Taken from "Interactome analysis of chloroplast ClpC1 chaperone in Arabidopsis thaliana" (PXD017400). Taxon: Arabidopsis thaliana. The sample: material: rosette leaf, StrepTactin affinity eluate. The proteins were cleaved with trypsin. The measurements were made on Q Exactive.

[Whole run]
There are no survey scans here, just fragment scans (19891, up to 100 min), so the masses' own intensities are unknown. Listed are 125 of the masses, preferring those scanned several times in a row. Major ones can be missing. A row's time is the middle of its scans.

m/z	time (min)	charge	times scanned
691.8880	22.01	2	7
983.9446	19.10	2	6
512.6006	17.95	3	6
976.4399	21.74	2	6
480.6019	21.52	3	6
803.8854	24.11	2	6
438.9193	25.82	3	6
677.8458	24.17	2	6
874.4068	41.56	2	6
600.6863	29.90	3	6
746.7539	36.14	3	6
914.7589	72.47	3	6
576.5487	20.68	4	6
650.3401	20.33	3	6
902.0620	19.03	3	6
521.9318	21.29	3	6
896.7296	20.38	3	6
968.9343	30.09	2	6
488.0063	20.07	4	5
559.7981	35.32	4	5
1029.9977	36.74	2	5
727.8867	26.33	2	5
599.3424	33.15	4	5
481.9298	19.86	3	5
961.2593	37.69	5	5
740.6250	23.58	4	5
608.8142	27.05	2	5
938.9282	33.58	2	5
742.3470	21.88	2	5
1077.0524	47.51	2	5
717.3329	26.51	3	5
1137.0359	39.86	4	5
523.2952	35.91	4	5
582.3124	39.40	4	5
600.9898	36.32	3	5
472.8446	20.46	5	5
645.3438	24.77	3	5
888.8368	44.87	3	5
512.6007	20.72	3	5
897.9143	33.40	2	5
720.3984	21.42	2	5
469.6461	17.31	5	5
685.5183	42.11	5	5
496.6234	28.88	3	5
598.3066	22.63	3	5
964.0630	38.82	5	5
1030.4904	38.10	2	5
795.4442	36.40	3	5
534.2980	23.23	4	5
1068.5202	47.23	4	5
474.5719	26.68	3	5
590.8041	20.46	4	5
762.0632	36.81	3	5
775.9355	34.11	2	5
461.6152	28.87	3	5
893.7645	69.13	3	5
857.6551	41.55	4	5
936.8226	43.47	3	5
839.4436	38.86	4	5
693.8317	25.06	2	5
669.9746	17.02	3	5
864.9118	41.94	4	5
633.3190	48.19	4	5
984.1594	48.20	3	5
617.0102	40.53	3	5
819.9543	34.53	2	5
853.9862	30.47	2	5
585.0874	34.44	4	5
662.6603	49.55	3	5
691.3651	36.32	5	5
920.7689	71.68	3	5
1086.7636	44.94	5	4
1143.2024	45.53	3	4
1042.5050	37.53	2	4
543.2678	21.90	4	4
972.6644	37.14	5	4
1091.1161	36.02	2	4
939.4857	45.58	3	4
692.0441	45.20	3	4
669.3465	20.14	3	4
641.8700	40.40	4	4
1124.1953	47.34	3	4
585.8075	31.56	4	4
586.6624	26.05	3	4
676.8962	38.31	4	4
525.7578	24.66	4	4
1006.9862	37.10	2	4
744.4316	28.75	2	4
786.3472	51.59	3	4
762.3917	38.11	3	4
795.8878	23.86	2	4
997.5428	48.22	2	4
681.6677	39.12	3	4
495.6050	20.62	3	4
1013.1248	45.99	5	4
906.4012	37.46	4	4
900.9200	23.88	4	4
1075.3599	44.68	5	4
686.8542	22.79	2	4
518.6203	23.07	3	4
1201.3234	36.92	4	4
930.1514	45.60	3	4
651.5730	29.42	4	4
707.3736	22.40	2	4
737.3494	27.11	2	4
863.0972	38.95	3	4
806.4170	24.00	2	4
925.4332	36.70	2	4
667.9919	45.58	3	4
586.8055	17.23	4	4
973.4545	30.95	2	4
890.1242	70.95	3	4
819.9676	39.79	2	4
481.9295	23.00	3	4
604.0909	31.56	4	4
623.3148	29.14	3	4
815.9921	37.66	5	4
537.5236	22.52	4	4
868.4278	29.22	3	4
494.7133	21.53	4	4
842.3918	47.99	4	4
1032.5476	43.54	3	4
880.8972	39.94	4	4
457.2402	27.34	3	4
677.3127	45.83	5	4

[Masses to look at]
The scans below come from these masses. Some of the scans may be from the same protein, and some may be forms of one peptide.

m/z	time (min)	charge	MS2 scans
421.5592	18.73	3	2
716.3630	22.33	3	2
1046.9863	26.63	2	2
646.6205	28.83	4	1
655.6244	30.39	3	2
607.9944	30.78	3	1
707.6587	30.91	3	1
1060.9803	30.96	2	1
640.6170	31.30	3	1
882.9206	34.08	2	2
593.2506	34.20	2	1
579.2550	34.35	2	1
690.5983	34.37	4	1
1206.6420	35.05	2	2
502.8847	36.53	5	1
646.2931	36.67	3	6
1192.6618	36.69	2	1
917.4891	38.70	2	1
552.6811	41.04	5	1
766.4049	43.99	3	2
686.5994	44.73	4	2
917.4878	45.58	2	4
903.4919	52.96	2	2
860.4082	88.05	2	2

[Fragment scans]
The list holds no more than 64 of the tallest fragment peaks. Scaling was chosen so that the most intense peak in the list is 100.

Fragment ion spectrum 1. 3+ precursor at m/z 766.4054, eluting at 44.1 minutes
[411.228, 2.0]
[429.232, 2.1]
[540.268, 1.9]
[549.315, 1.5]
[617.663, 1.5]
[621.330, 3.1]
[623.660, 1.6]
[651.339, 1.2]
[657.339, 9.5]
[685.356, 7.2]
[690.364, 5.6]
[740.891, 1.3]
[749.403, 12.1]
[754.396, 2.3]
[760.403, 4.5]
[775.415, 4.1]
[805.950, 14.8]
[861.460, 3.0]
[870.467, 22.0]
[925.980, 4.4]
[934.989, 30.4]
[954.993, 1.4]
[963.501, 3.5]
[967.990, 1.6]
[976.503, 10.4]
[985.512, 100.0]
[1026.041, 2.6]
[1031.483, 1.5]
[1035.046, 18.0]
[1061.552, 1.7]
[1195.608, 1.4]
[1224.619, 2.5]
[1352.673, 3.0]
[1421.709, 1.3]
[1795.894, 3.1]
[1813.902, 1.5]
Match: [Formyl]-SLVTEELKQYFRPEFLNR (0.55); S[Formyl]LVTEELKQYFRPEFLNR (0.35)
These differ only in where the modification sits.
Ions assigned for the leading candidate: 549.315: y4 | 775.415: y6 | 621.330: y9++ | 685.356: y10++ | 749.403: y11++ | 805.950: y12++ | 870.467: y13++ | 934.989: y14++ | 985.512: y15++ | 1035.046: y16++ | 690.364: y16+++ | 429.232: b4 | 1061.552: y8-NH3 | 1224.619: y9-NH3 | 1352.673: y10-NH3 | 740.891: y11-NH3++ | 861.460: y13-H2O++ | 925.980: y14-H2O++ | 976.503: y15-H2O++ | 1026.041: y16-H2O++ | 411.228: b4-H2O | 540.268: b5-H2O | 760.403: parent-H2O+++

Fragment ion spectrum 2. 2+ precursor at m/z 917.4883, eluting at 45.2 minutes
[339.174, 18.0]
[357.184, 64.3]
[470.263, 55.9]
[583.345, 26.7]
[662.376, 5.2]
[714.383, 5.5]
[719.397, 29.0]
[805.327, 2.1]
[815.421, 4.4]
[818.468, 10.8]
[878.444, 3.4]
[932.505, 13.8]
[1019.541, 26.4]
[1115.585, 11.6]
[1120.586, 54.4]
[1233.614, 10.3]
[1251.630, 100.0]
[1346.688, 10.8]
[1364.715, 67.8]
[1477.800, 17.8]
Match: [Formyl]-NTLLIMTSNVGSSVIEK (0.85); NT[Formyl]LLIMTSNVGSSVIEK (0.05)
These differ only in where the modification sits.
Ions assigned for the leading candidate: 662.376: y6 | 719.397: y7 | 818.468: y8 | 932.505: y9 | 1019.541: y10 | 1120.586: y11 | 1251.630: y12 | 1364.715: y13 | 1477.800: y14 | 470.263: b4 | 583.345: b5 | 714.383: b6 | 1115.585: b10 | 1346.688: b13 | 1233.614: y12-H2O

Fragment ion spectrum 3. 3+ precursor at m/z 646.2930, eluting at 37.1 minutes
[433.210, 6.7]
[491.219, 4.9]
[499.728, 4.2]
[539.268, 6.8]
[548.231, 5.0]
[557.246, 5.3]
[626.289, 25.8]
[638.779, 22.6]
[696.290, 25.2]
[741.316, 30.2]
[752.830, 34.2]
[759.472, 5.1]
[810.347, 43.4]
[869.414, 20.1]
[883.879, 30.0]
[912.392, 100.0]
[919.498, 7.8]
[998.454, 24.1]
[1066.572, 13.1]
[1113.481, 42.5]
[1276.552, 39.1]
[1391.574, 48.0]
Match: IGFDLDYDEKDSSYNR (0.99)
Ions assigned: 626.289: y5 | 741.316: y6 | 869.414: y7 | 998.454: y8 | 499.728: y8++ | 1113.481: y9 | 557.246: y9++ | 1276.552: y10 | 638.779: y10++ | 1391.574: y11 | 696.290: y11++ | 752.830: y12++ | 810.347: y13++ | 883.879: y14++ | 912.392: y15++ | 433.210: b4 | 491.219: y8-NH3++

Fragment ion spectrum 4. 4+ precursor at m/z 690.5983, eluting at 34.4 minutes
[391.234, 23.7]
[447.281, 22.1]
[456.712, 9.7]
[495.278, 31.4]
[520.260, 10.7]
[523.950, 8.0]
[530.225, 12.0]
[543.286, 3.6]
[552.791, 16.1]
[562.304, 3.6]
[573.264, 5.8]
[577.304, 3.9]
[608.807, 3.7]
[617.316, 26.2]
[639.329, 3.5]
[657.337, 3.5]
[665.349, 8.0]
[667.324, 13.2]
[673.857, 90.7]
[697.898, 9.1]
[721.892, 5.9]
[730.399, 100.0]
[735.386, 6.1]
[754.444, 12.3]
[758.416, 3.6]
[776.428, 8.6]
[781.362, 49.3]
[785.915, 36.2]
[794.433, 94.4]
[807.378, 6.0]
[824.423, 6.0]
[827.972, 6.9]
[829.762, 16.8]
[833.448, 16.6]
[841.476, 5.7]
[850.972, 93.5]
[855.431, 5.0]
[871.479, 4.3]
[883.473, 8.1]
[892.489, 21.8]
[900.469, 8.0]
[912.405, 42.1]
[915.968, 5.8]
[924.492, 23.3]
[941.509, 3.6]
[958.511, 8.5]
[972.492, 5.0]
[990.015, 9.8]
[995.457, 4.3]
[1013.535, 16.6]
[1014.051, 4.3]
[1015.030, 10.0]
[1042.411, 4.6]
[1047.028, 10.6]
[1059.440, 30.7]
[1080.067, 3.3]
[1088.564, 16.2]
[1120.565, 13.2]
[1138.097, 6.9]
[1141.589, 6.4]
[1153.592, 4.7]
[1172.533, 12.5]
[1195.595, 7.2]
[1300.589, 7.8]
Match: AHPDVFNMM[Oxidation]LQILEDGRLTDSKGR (0.99)
Ions assigned: 562.304: y5 | 776.428: y7 | 495.278: y9++ | 552.791: y10++ | 617.316: y11++ | 673.857: y12++ | 730.399: y13++ | 794.433: y14++ | 850.972: y15++ | 924.492: y16++ | 990.015: y17++ | 1047.028: y18++ | 1120.565: y19++ | 520.260: b5 | 667.324: b6 | 781.362: b7 | 912.405: b8 | 456.712: b8++ | 1059.440: b9 | 530.225: b9++ | 1172.533: b10 | 1300.589: b11 | 758.416: y7-H2O | 608.807: y11-NH3++ | 665.349: y12-NH3++ | 721.892: y13-NH3++ | 785.915: y14-NH3++ | 892.489: y16-CH4SO++ | 915.968: y16-NH3++ | 1015.030: y18-CH4SO++ | 1088.564: y19-CH4SO++ | 1042.411: b9-NH3 | 639.329: a6

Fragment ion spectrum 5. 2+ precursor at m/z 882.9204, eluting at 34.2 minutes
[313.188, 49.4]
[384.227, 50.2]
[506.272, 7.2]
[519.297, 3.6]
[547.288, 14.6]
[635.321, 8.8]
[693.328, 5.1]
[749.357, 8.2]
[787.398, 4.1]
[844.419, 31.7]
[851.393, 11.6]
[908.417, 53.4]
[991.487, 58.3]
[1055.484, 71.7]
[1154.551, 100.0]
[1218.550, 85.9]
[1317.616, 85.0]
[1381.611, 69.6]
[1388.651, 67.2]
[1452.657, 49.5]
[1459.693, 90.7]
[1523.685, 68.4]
Match: [Carbamidomethyl]-ALAAYYFGSEEAM[Oxidation]IR (0.75)
Ions assigned: 506.272: y4 | 635.321: y5 | 851.393: y7 | 908.417: y8 | 1055.484: y9 | 1218.550: y10 | 1381.611: y11 | 1452.657: y12 | 1523.685: y13 | 313.188: b3 | 384.227: b4 | 547.288: b5 | 787.398: y7-CH4SO | 844.419: y8-CH4SO | 991.487: y9-CH4SO | 1154.551: y10-CH4SO | 1317.616: y11-CH4SO | 1388.651: y12-CH4SO | 1459.693: y13-CH4SO | 519.297: a5

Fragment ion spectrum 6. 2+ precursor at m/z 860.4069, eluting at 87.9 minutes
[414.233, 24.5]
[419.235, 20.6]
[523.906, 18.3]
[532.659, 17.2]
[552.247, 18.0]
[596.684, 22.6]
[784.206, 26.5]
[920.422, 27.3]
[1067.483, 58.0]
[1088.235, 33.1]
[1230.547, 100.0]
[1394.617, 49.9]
Match: ALAAYYFGS[Formyl]EEAMIR (0.35)
Ions assigned: 419.235: y3 | 920.422: y8 | 1067.483: y9 | 1230.547: b11

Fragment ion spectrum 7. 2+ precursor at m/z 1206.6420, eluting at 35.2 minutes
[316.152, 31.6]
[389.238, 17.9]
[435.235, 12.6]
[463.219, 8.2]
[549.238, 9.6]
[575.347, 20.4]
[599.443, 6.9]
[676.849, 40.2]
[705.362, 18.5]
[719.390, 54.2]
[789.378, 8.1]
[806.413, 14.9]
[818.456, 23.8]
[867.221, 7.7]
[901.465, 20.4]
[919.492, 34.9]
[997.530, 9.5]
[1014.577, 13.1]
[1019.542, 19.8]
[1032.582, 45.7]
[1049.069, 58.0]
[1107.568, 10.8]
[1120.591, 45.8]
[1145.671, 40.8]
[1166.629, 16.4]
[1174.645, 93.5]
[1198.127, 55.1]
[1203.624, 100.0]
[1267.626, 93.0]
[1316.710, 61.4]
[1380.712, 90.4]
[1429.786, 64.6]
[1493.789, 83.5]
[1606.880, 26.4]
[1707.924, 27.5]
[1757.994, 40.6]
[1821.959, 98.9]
Relative to scan 2, the neutral mass is about 578.31 Da heavier. The peaks in common include scan 2's y7, y8, y10 and y11.
Match: TVDFKNTLLIM[Oxidation]TSNVGSSVIEK (0.99)
Ions assigned: 389.238: y3 | 575.347: y5 | 719.390: y7 | 818.456: y8 | 1019.542: y10 | 1120.591: y11 | 1267.626: y12 | 1380.712: y13 | 1493.789: y14 | 1606.880: y15 | 1707.924: y16 | 1821.959: y17 | 1049.069: y19++ | 316.152: b3 | 463.219: b4 | 705.362: b6 | 806.413: b7 | 919.492: b8 | 1032.582: b9 | 1145.671: b10 | 1203.624: y12-CH4SO | 1316.710: y13-CH4SO | 789.378: b7-NH3 | 901.465: b8-H2O | 1014.577: b9-H2O | 1174.645: parent-CH4SO++ | 1198.127: parent-NH3++

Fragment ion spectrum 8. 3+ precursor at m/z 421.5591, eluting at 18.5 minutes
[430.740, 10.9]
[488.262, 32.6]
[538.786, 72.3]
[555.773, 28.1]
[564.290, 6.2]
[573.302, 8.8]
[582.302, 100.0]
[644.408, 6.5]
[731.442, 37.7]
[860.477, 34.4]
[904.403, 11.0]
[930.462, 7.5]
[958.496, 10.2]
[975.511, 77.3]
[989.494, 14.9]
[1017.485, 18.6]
Match: VSTDESDRLLK (0.99)
Ions assigned: 644.408: y5 | 731.442: y6 | 860.477: y7 | 430.740: y7++ | 975.511: y8 | 488.262: y8++ | 538.786: y9++ | 582.302: y10++ | 958.496: y8-NH3 | 573.302: y10-H2O++

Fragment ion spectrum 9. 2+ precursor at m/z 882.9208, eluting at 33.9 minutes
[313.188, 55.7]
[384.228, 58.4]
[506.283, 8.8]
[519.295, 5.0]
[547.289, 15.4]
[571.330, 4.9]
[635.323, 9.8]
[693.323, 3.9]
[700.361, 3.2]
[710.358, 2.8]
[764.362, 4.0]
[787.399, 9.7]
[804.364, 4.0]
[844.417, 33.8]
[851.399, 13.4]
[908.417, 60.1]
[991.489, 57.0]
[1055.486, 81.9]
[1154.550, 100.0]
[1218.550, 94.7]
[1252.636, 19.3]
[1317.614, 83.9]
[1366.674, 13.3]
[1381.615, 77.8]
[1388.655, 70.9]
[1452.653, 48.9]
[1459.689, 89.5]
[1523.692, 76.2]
Match: [Carbamidomethyl]-ALAAYYFGSEEAM[Oxidation]IR (0.75)
Ions assigned: 506.283: y4 | 635.323: y5 | 764.362: y6 | 851.399: y7 | 908.417: y8 | 1055.486: y9 | 1218.550: y10 | 1381.615: y11 | 1452.653: y12 | 1523.692: y13 | 313.188: b3 | 384.228: b4 | 547.289: b5 | 710.358: b6 | 700.361: y6-CH4SO | 787.399: y7-CH4SO | 844.417: y8-CH4SO | 991.489: y9-CH4SO | 1154.550: y10-CH4SO | 1317.614: y11-CH4SO | 1388.655: y12-CH4SO | 1459.689: y13-CH4SO | 519.295: a5

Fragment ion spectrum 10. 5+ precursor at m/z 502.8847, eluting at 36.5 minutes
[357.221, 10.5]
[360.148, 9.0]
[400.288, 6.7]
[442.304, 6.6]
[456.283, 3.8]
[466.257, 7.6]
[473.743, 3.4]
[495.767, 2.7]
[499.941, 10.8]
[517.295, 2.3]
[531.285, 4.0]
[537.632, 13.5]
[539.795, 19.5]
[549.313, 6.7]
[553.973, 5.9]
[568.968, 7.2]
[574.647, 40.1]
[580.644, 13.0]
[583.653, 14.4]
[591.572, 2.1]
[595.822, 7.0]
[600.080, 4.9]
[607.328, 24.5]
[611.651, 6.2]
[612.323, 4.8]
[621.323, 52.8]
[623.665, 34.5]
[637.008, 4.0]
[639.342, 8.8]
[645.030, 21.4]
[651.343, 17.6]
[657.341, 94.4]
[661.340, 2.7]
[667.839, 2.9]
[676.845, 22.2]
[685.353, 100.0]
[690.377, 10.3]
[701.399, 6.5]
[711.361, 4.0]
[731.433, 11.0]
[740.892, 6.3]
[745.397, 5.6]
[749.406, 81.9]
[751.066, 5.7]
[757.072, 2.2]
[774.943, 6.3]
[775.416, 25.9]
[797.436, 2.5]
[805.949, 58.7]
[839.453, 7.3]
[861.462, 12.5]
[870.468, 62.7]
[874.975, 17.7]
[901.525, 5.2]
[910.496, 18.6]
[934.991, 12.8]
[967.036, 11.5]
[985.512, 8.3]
Match: IKSLVTEELKQYFRPEFLNR (0.99)
Ions assigned: 549.313: y4 | 775.416: y6 | 466.257: y7++ | 539.795: y8++ | 621.323: y9++ | 685.353: y10++ | 749.406: y11++ | 499.941: y11+++ | 805.949: y12++ | 537.632: y12+++ | 870.468: y13++ | 580.644: y13+++ | 934.991: y14++ | 623.665: y14+++ | 985.512: y15++ | 657.341: y15+++ | 690.377: y16+++ | 757.072: y18+++ | 442.304: b4 | 661.340: y5-NH3 | 531.285: y8-NH3++ | 612.323: y9-H2O++ | 676.845: y10-NH3++ | 740.892: y11-NH3++ | 797.436: y12-NH3++ | 861.462: y13-H2O++

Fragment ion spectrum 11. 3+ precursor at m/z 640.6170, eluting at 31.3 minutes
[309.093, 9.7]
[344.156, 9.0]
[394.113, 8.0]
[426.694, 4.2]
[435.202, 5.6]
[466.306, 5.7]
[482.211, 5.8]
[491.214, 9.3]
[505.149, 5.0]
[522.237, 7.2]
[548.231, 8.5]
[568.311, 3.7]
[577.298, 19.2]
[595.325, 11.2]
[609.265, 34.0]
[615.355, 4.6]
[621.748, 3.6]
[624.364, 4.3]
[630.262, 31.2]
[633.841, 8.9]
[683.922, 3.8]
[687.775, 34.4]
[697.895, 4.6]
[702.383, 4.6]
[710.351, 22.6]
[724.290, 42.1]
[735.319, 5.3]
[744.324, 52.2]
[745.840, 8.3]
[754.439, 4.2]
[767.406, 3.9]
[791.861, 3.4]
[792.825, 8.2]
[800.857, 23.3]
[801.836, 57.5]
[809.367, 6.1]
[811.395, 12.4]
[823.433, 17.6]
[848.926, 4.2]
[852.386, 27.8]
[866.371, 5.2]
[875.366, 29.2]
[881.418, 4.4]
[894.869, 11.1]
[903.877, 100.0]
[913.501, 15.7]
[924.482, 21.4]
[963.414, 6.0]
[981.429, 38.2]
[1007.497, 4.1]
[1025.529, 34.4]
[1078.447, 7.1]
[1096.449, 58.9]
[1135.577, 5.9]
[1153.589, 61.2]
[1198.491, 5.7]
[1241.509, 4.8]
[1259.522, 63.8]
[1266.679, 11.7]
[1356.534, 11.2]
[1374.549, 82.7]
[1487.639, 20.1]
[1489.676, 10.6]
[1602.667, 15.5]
Against scan 3, this peptide measures about 17.03 Da lighter. Shifted by that mass, divided by the ion's charge: that scan's y5 to 609.265, y6 to 724.290, y7 to 852.386, y8 to 981.429, y8++ to 491.214.
Match: IGFDLDYDEKDSSYN[Ammonia-loss]R (0.70)
Ions assigned: 435.202: y3 | 522.237: y4 | 609.265: y5 | 724.290: y6 | 852.386: y7 | 426.694: y7++ | 981.429: y8 | 491.214: y8++ | 1096.449: y9 | 1259.522: y10 | 630.262: y10++ | 1374.549: y11 | 687.775: y11++ | 1487.639: y12 | 744.324: y12++ | 1602.667: y13 | 801.836: y13++ | 875.366: y14++ | 903.877: y15++ | 963.414: y8-H2O | 482.211: y8-H2O++ | 1078.447: y9-H2O | 1241.509: y10-H2O | 621.748: y10-NH3++ | 1356.534: y11-H2O | 735.319: y12-H2O++ | 792.825: y13-H2O++ | 866.371: y14-H2O++ | 894.869: y15-H2O++

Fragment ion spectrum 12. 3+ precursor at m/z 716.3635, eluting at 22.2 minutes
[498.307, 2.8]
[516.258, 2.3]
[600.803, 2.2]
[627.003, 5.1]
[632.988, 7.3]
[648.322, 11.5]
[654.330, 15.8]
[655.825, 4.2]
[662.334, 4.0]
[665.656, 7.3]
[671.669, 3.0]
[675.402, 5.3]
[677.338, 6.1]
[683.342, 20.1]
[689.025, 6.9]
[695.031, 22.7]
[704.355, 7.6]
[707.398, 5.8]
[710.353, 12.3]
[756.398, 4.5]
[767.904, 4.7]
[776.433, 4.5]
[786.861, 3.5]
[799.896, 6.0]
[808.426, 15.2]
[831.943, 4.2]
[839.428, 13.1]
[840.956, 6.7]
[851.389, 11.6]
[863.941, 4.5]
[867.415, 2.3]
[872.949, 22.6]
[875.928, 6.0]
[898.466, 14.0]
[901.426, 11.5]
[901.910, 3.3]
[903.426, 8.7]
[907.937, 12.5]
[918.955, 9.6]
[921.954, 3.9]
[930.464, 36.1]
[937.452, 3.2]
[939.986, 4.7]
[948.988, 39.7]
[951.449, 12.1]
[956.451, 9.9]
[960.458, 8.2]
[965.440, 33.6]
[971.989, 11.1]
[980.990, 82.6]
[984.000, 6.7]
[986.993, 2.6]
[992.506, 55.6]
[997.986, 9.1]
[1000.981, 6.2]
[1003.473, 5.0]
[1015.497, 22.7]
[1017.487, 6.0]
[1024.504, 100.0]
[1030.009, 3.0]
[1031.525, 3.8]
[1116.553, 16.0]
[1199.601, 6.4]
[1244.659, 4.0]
Relative to scan 8, the neutral mass is about 884.41 Da heavier. Shifted by that mass, divided by the ion's charge: scan 8's y7++ to 872.949 (y14++ here), y8++ to 930.464 (y15++ here), y9++ to 980.990 (y16++ here), y10++ to 1024.504 (y17++ here).
Match: VSTDESDRLLKM[Oxidation]EETLHK (0.99)
Ions assigned: 498.307: y4 | 756.398: y6 | 903.426: y7 | 1031.525: y8 | 516.258: y8++ | 707.398: y11++ | 808.426: y13++ | 872.949: y14++ | 930.464: y15++ | 980.990: y16++ | 654.330: y16+++ | 1024.504: y17++ | 683.342: y17+++ | 1003.473: b9 | 1116.553: b10 | 1244.659: b11 | 875.928: b15++ | 1000.981: b17++ | 839.428: y7-CH4SO | 675.402: y11-CH4SO++ | 776.433: y13-CH4SO++ | 840.956: y14-CH4SO++ | 863.941: y14-H2O++ | 898.466: y15-CH4SO++ | 921.954: y15-NH3++ | 948.988: y16-CH4SO++ | 971.989: y16-H2O++ | 992.506: y17-CH4SO++ | 1015.497: y17-H2O++ | 867.415: b15-NH3++ | 695.031: parent-CH4SO+++ | 710.353: parent-H2O+++

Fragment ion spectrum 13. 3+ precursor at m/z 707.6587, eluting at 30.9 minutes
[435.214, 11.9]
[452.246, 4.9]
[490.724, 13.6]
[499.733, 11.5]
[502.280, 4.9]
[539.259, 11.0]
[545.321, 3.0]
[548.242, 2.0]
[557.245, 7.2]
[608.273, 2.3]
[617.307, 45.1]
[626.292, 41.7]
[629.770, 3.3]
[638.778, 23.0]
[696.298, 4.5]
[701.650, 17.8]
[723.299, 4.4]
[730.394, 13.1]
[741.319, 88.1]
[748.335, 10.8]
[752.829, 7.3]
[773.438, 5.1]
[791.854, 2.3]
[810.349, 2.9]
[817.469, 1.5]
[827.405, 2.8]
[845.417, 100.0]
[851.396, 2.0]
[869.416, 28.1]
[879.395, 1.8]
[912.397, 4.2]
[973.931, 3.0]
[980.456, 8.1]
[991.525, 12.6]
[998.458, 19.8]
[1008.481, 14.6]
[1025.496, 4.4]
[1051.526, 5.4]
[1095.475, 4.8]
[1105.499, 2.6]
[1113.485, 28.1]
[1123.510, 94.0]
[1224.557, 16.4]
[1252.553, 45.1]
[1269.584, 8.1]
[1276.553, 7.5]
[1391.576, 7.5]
Relative to scan 3, this peptide measures about 184.10 Da heavier. Recurring here: scan 3's y9++, y10, y10++, y11, y11++, y12++, y13++ and y15++. Shifted by that mass: scan 3's b4 to 617.307 (b5 here).
Match: [Formyl]-RIGFDLDYDEKDSSYNR (0.70)
Ions assigned: 539.259: y4 | 626.292: y5 | 741.319: y6 | 869.416: y7 | 435.214: y7++ | 998.458: y8 | 499.733: y8++ | 1113.485: y9 | 557.245: y9++ | 1276.553: y10 | 638.778: y10++ | 1391.576: y11 | 696.298: y11++ | 752.829: y12++ | 810.349: y13++ | 912.397: y15++ | 502.280: b4 | 617.307: b5 | 730.394: b6 | 845.417: b7 | 1008.481: b8 | 1123.510: b9 | 1252.553: b10 | 748.335: b12++ | 791.854: b13++ | 973.931: b16++ | 851.396: y7-H2O | 980.456: y8-H2O | 490.724: y8-H2O++ | 1095.475: y9-H2O | 548.242: y9-H2O++ | 629.770: y10-H2O++ | 827.405: b7-H2O | 1105.499: b9-H2O | 1224.557: a10 | 701.650: parent-H2O+++

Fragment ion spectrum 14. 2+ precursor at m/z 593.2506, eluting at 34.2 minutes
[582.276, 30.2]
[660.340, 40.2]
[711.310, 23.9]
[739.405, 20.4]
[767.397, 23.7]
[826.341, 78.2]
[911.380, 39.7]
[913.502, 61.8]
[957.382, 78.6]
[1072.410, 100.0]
Match: LDMS[Formyl]EFMER (0.90)
Ions assigned: 582.276: y4 | 711.310: y5 | 826.341: y6 | 957.382: y7 | 1072.410: y8

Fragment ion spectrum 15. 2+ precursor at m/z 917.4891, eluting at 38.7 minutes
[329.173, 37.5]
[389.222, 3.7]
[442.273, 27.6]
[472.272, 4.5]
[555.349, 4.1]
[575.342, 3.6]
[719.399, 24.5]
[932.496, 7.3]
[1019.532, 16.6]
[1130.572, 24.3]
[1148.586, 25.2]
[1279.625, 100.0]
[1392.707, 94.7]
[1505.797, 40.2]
The same precursor as scan 2, but 6 min earlier. A modification may sit on another residue here, which would move the fragments between the two sites. Shared peaks include that scan's y7, y9 and y10.
Match: NTLLIMT[Formyl]SNVGSSVIEK (0.85)
Ions assigned: 575.342: y5 | 719.399: y7 | 932.496: y9 | 1019.532: y10 | 1148.586: y11 | 1279.625: y12 | 1392.707: y13 | 1505.797: y14 | 442.273: b4 | 555.349: b5 | 1130.572: y11-H2O

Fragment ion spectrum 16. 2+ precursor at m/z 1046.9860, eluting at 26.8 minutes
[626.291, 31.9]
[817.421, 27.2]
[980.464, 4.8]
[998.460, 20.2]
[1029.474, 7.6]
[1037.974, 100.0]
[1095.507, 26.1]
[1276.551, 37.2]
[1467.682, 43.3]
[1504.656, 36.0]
Relative to scan 3, the neutral mass is about 156.10 Da heavier. The peaks in common include that scan's y5, y8 and y10.
Match: RIGFDLDYDEKDSSYNR (0.90)
Ions assigned: 626.291: y5 | 998.460: y8 | 1276.551: y10 | 1504.656: y12 | 817.421: b7 | 1095.507: b9 | 1467.682: b12 | 1037.974: parent-H2O++

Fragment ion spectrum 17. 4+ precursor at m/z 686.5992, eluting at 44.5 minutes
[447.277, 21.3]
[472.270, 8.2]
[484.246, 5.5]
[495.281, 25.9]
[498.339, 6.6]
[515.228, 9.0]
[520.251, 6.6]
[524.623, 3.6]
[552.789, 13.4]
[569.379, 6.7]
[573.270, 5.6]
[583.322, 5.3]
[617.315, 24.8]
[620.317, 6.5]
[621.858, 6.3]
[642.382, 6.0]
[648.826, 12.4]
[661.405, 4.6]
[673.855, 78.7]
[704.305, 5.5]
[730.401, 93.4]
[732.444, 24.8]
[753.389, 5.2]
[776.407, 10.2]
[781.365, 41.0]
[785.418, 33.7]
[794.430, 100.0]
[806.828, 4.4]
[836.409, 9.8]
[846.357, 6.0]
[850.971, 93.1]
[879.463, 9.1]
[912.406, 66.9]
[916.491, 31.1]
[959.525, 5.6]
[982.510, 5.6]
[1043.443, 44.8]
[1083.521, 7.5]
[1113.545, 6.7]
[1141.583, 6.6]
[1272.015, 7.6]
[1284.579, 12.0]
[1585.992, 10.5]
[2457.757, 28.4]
Compared with scan 4, this peptide measures about 16.00 Da lighter. Recurring here: that scan's b8, y9++, y10++, y11++, y12++, y13++, y14++ and y15++. Moved by the same mass, divided by the ion's charge: scan 4's b9 to 1043.443, b11 to 1284.579, y16++ to 916.491.
Match: AHPDVFNMMLQILEDGRLTDSKGR (0.90)
Ions assigned: 495.281: y9++ | 552.789: y10++ | 617.315: y11++ | 673.855: y12++ | 730.401: y13++ | 794.430: y14++ | 850.971: y15++ | 916.491: y16++ | 520.251: b5 | 781.365: b7 | 912.406: b8 | 1043.443: b9 | 1284.579: b11 | 785.418: y14-H2O++ | 573.270: internal PDVFN | 704.305: internal PDVFNM

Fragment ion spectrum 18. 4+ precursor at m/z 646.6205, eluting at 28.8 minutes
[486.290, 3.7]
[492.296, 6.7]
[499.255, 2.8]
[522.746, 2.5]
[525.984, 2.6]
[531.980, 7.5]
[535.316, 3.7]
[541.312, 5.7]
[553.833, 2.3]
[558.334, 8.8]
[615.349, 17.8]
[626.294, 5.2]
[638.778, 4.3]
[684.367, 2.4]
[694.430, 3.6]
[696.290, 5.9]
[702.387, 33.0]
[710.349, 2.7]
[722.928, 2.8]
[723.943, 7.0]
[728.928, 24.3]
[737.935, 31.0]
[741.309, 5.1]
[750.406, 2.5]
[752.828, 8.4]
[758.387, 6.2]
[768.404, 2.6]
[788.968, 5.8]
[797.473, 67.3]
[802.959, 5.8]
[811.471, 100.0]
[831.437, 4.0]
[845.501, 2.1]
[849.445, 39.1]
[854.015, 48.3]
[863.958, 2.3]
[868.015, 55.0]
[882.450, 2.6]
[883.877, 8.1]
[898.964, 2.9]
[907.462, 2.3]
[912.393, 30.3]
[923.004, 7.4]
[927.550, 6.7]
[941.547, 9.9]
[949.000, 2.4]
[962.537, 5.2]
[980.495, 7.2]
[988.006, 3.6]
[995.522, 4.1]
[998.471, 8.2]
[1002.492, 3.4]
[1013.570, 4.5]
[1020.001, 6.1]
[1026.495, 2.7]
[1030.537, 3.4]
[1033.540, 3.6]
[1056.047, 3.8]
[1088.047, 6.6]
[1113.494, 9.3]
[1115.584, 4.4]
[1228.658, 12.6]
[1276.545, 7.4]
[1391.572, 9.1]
Match: ARVGLKNPNRPIASFIFSGPTGVGK (0.90)
Ions assigned: 558.334: y6 | 615.349: y7 | 702.387: y8 | 849.445: y9 | 962.537: y10 | 923.004: y18++ | 553.833: b10++ | 694.430: b13++ | 737.935: b14++ | 492.296: b14+++ | 811.471: b15++ | 541.312: b15+++ | 868.015: b16++ | 941.547: b17++ | 1013.570: b19++ | 684.367: y8-H2O | 831.437: y9-H2O | 728.928: b14-H2O++ | 802.959: b15-NH3++

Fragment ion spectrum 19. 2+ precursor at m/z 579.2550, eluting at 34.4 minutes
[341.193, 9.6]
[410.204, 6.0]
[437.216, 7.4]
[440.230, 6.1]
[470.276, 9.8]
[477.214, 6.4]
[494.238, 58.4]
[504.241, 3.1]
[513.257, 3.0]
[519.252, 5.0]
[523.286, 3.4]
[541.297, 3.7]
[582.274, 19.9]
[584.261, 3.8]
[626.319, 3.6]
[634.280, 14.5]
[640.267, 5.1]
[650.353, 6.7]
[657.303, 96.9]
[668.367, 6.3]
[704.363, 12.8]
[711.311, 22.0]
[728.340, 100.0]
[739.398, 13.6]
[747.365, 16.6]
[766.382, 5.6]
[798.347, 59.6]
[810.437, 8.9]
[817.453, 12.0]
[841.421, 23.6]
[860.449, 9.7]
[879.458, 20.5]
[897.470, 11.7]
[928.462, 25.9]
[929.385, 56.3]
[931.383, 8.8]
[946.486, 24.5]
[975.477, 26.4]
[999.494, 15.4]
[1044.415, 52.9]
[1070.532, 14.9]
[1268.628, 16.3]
Compared with scan 14, this peptide measures about 27.99 Da lighter. The peaks in common include scan 14's y4 and y5. Shifted by that mass: that scan's y6 to 798.347, y7 to 929.385, y8 to 1044.415.
Match: LDMSEFMER (0.99)
Ions assigned: 582.274: y4 | 711.311: y5 | 798.347: y6 | 929.385: y7 | 1044.415: y8

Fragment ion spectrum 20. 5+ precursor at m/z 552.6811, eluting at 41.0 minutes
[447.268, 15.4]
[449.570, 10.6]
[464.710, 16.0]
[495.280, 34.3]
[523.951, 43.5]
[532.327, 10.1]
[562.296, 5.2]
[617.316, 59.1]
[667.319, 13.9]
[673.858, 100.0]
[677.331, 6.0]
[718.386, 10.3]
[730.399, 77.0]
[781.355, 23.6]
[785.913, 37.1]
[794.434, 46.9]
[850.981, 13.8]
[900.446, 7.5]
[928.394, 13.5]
Same neutral mass as scan 4, in a different charge state, but 7 min later. A modification may sit on another residue here, which would move the fragments between the two sites. Recurring here: scan 4's b7, y5, y9++, y11++, y12++, y13++, y14++ and y15++.
Match: AHPDVFNM[Oxidation]MLQILEDGRLTDSKGR (0.75); AHPDVFNMM[Oxidation]LQILEDGRLTDSKGR (0.10)
These differ only in where the modification sits.
Ions assigned for the leading candidate: 447.268: y4 | 562.296: y5 | 495.280: y9++ | 617.316: y11++ | 673.858: y12++ | 449.570: y12+++ | 730.399: y13++ | 794.434: y14++ | 850.981: y15++ | 667.319: b6 | 781.355: b7 | 928.394: b8 | 464.710: b8++ | 785.913: y14-NH3++

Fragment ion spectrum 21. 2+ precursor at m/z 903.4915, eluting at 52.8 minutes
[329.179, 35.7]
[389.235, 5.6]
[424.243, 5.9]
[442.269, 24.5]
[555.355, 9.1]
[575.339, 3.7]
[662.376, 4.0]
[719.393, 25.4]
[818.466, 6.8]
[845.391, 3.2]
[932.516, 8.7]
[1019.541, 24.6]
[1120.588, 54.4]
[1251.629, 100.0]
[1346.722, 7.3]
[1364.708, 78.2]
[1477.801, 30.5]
Compared with scan 2, this peptide measures about 27.99 Da lighter. The peaks in common include scan 2's y7, y8, y9, y10, y11, y12, y13 and y14. Moved by the same mass: scan 2's b4 to 442.269, b5 to 555.355.
Match: NTLLIMTSNVGSSVIEK (0.99)
Ions assigned: 389.235: y3 | 575.339: y5 | 662.376: y6 | 719.393: y7 | 818.466: y8 | 932.516: y9 | 1019.541: y10 | 1120.588: y11 | 1251.629: y12 | 1364.708: y13 | 1477.801: y14 | 329.179: b3 | 442.269: b4 | 555.355: b5 | 1346.722: y13-H2O

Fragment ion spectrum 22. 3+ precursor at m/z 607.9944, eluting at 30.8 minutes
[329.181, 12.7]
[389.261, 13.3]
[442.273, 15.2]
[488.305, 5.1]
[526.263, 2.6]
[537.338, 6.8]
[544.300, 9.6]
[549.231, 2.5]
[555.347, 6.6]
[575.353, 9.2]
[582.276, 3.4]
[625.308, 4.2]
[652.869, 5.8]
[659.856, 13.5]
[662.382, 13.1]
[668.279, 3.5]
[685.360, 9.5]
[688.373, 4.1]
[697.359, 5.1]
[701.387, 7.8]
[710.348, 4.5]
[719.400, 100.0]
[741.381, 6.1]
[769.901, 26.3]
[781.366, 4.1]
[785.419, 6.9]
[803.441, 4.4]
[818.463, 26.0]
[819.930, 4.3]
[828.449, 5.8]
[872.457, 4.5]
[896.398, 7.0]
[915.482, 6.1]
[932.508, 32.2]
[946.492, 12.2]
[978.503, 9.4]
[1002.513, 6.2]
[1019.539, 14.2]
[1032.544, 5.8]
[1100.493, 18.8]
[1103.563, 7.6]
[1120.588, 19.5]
Compared with scan 21, the neutral mass is about 15.99 Da heavier. The peaks in common include that scan's b4, b5, y6, y7, y8, y9, y10 and y11.
Match: NTLLIM[Oxidation]TSNVGSSVIEK (0.99)
Ions assigned: 488.305: y4 | 662.382: y6 | 719.400: y7 | 818.463: y8 | 932.508: y9 | 1019.539: y10 | 1120.588: y11 | 329.181: b3 | 442.273: b4 | 555.347: b5 | 803.441: b7 | 1103.563: b10 | 701.387: y7-H2O | 915.482: y9-NH3 | 1002.513: y10-NH3 | 625.308: y12-H2O++ | 537.338: b5-H2O | 685.360: b6-NH3 | 785.419: b7-H2O | 872.457: b8-H2O

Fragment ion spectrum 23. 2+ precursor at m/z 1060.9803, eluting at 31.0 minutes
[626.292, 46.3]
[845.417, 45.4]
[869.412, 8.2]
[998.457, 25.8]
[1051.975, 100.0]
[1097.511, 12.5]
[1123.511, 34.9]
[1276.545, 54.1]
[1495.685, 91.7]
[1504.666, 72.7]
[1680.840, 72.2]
Match: [Formyl]-RIGFDLDYDEKDSSYNR (0.35)
Ions assigned: 626.292: y5 | 869.412: y7 | 998.457: y8 | 1276.545: y10 | 1504.666: y12 | 845.417: b7 | 1123.511: b9 | 1495.685: b12 | 1051.975: parent-H2O++

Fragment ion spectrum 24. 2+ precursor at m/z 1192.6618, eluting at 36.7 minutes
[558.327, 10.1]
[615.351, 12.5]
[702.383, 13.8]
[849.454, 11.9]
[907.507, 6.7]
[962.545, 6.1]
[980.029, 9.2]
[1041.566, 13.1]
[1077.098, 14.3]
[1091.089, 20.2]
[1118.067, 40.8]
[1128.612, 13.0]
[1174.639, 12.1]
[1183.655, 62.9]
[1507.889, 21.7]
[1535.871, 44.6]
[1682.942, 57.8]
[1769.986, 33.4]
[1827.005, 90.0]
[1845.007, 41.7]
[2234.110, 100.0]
Match: [Formyl]-VGLKNPNRPIASFIFSGPTGVGK (0.35)
Ions assigned: 558.327: y6 | 615.351: y7 | 702.383: y8 | 849.454: y9 | 962.545: y10 | 1845.007: y18 | 980.029: y19++ | 907.507: b8 | 1535.871: b14 | 1682.942: b15 | 1769.986: b16 | 1827.005: b17 | 1041.566: b20++ | 1091.089: b21++ | 1507.889: a14 | 1183.655: parent-H2O++

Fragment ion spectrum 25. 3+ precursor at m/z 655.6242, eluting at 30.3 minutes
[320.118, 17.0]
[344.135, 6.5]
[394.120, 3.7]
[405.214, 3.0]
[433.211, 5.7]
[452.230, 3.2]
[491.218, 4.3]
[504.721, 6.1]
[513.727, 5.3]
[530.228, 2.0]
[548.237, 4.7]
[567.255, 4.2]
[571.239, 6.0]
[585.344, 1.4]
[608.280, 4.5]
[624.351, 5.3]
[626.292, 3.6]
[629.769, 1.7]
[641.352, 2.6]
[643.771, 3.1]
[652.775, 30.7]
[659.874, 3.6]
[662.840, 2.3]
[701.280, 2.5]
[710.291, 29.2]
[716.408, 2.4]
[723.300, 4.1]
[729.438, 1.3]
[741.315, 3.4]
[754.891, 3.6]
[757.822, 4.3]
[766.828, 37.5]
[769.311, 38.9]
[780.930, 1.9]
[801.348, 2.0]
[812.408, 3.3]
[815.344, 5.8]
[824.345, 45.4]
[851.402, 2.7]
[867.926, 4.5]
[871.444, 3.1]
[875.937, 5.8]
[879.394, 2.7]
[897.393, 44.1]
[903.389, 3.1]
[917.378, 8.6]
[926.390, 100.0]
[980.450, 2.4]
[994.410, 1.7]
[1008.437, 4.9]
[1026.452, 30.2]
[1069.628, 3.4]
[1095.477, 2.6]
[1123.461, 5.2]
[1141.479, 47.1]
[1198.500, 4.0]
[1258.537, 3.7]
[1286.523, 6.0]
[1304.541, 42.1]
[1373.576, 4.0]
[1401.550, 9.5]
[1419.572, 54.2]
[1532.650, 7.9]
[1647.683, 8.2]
Compared with scan 3, this peptide measures about 27.99 Da heavier. Recurring here: that scan's b4. Moved by the same mass, divided by the ion's charge: scan 3's y6 to 769.311, y8 to 1026.452, y8++ to 513.727, y9 to 1141.479, y9++ to 571.239.
Match: IGFDLDYDEKDSS[Formyl]YNR (0.80)
Ions assigned: 452.230: y3 | 567.255: y4 | 769.311: y6 | 1026.452: y8 | 513.727: y8++ | 1141.479: y9 | 571.239: y9++ | 1304.541: y10 | 652.775: y10++ | 1419.572: y11 | 710.291: y11++ | 1532.650: y12 | 766.828: y12++ | 1647.683: y13 | 824.345: y13++ | 926.390: y15++ | 433.211: b4 | 879.394: y7-H2O | 1008.437: y8-H2O | 504.721: y8-H2O++ | 1123.461: y9-H2O | 1286.523: y10-H2O | 643.771: y10-H2O++ | 1401.550: y11-H2O | 701.280: y11-H2O++ | 757.822: y12-H2O++ | 815.344: y13-H2O++ | 917.378: y15-H2O++ | 405.214: a4 | 491.218: internal FDLD

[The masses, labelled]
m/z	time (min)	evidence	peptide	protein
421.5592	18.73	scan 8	VSTDESDRLLK	CLPC1
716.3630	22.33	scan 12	VSTDESDRLLKM[Oxidation]EETLHK	CLPC1
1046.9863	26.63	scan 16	RIGFDLDYDEKDSSYNR	CLPC1
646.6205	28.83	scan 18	ARVGLKNPNRPIASFIFSGPTGVGK	CLPC1 (or a close relative)
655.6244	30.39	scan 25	IGFDLDYDEKDSS[Formyl]YNR (uncertain)	CLPC1, if the peptide is right
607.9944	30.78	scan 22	NTLLIM[Oxidation]TSNVGSSVIEK	CLPC1 (or a close relative)
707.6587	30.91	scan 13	[Formyl]-RIGFDLDYDEKDSSYNR (uncertain)	CLPC1, if the peptide is right
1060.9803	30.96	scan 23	[Formyl]-RIGFDLDYDEKDSSYNR (only a guess)	CLPC1, if the peptide is right
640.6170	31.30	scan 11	IGFDLDYDEKDSSYN[Ammonia-loss]R (uncertain)	CLPC1, if the peptide is right
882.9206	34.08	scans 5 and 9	[Carbamidomethyl]-ALAAYYFGSEEAM[Oxidation]IR (uncertain)	CLPC1 (or a close relative), if the peptide is right
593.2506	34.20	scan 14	LDMS[Formyl]EFMER	CLPC1 (or a close relative)
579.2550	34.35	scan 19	LDMSEFMER	CLPC1 (or a close relative)
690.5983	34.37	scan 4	AHPDVFNMM[Oxidation]LQILEDGRLTDSKGR	CLPC1 (or a close relative)
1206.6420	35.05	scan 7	TVDFKNTLLIM[Oxidation]TSNVGSSVIEK	CLPC1 (or a close relative)
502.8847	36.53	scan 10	IKSLVTEELKQYFRPEFLNR	CLPC1 (or a close relative)
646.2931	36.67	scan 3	IGFDLDYDEKDSSYNR	CLPC1
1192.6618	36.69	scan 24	[Formyl]-VGLKNPNRPIASFIFSGPTGVGK (only a guess)	CLPC1 (or a close relative), if the peptide is right
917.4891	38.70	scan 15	NTLLIMT[Formyl]SNVGSSVIEK	CLPC1 (or a close relative)
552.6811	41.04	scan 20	AHPDVFNM[Oxidation]MLQILEDGRLTDSKGR (site uncertain)	CLPC1 (or a close relative)
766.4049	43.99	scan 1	[Formyl]-SLVTEELKQYFRPEFLNR (site uncertain)	CLPC1 (or a close relative)
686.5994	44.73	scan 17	AHPDVFNMMLQILEDGRLTDSKGR	CLPC1 (or a close relative)
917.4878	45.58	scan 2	[Formyl]-NTLLIMTSNVGSSVIEK (site uncertain)	CLPC1 (or a close relative)
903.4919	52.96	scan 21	NTLLIMTSNVGSSVIEK	CLPC1 (or a close relative)
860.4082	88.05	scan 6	ALAAYYFGS[Formyl]EEAMIR (only a guess)	CLPC1 (or a close relative), if the peptide is right

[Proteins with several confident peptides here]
- Scans 1, 2, 3, 4, 7, 8, 10, 12, 14, 15, 16, 17, 18, 19, 20, 21 and 22: 11 peptides of Chaperone protein ClpC1, chloroplastic (CLPC1, Q9FI56). These scans cover residues 591-608, 627-651, 672-680, 722-767 and 771-807 of its 929 residues. 7 of the peptides could also come from a close relative. Scans 5, 6, 9, 11, 13, 23, 24 and 25 may belong here too.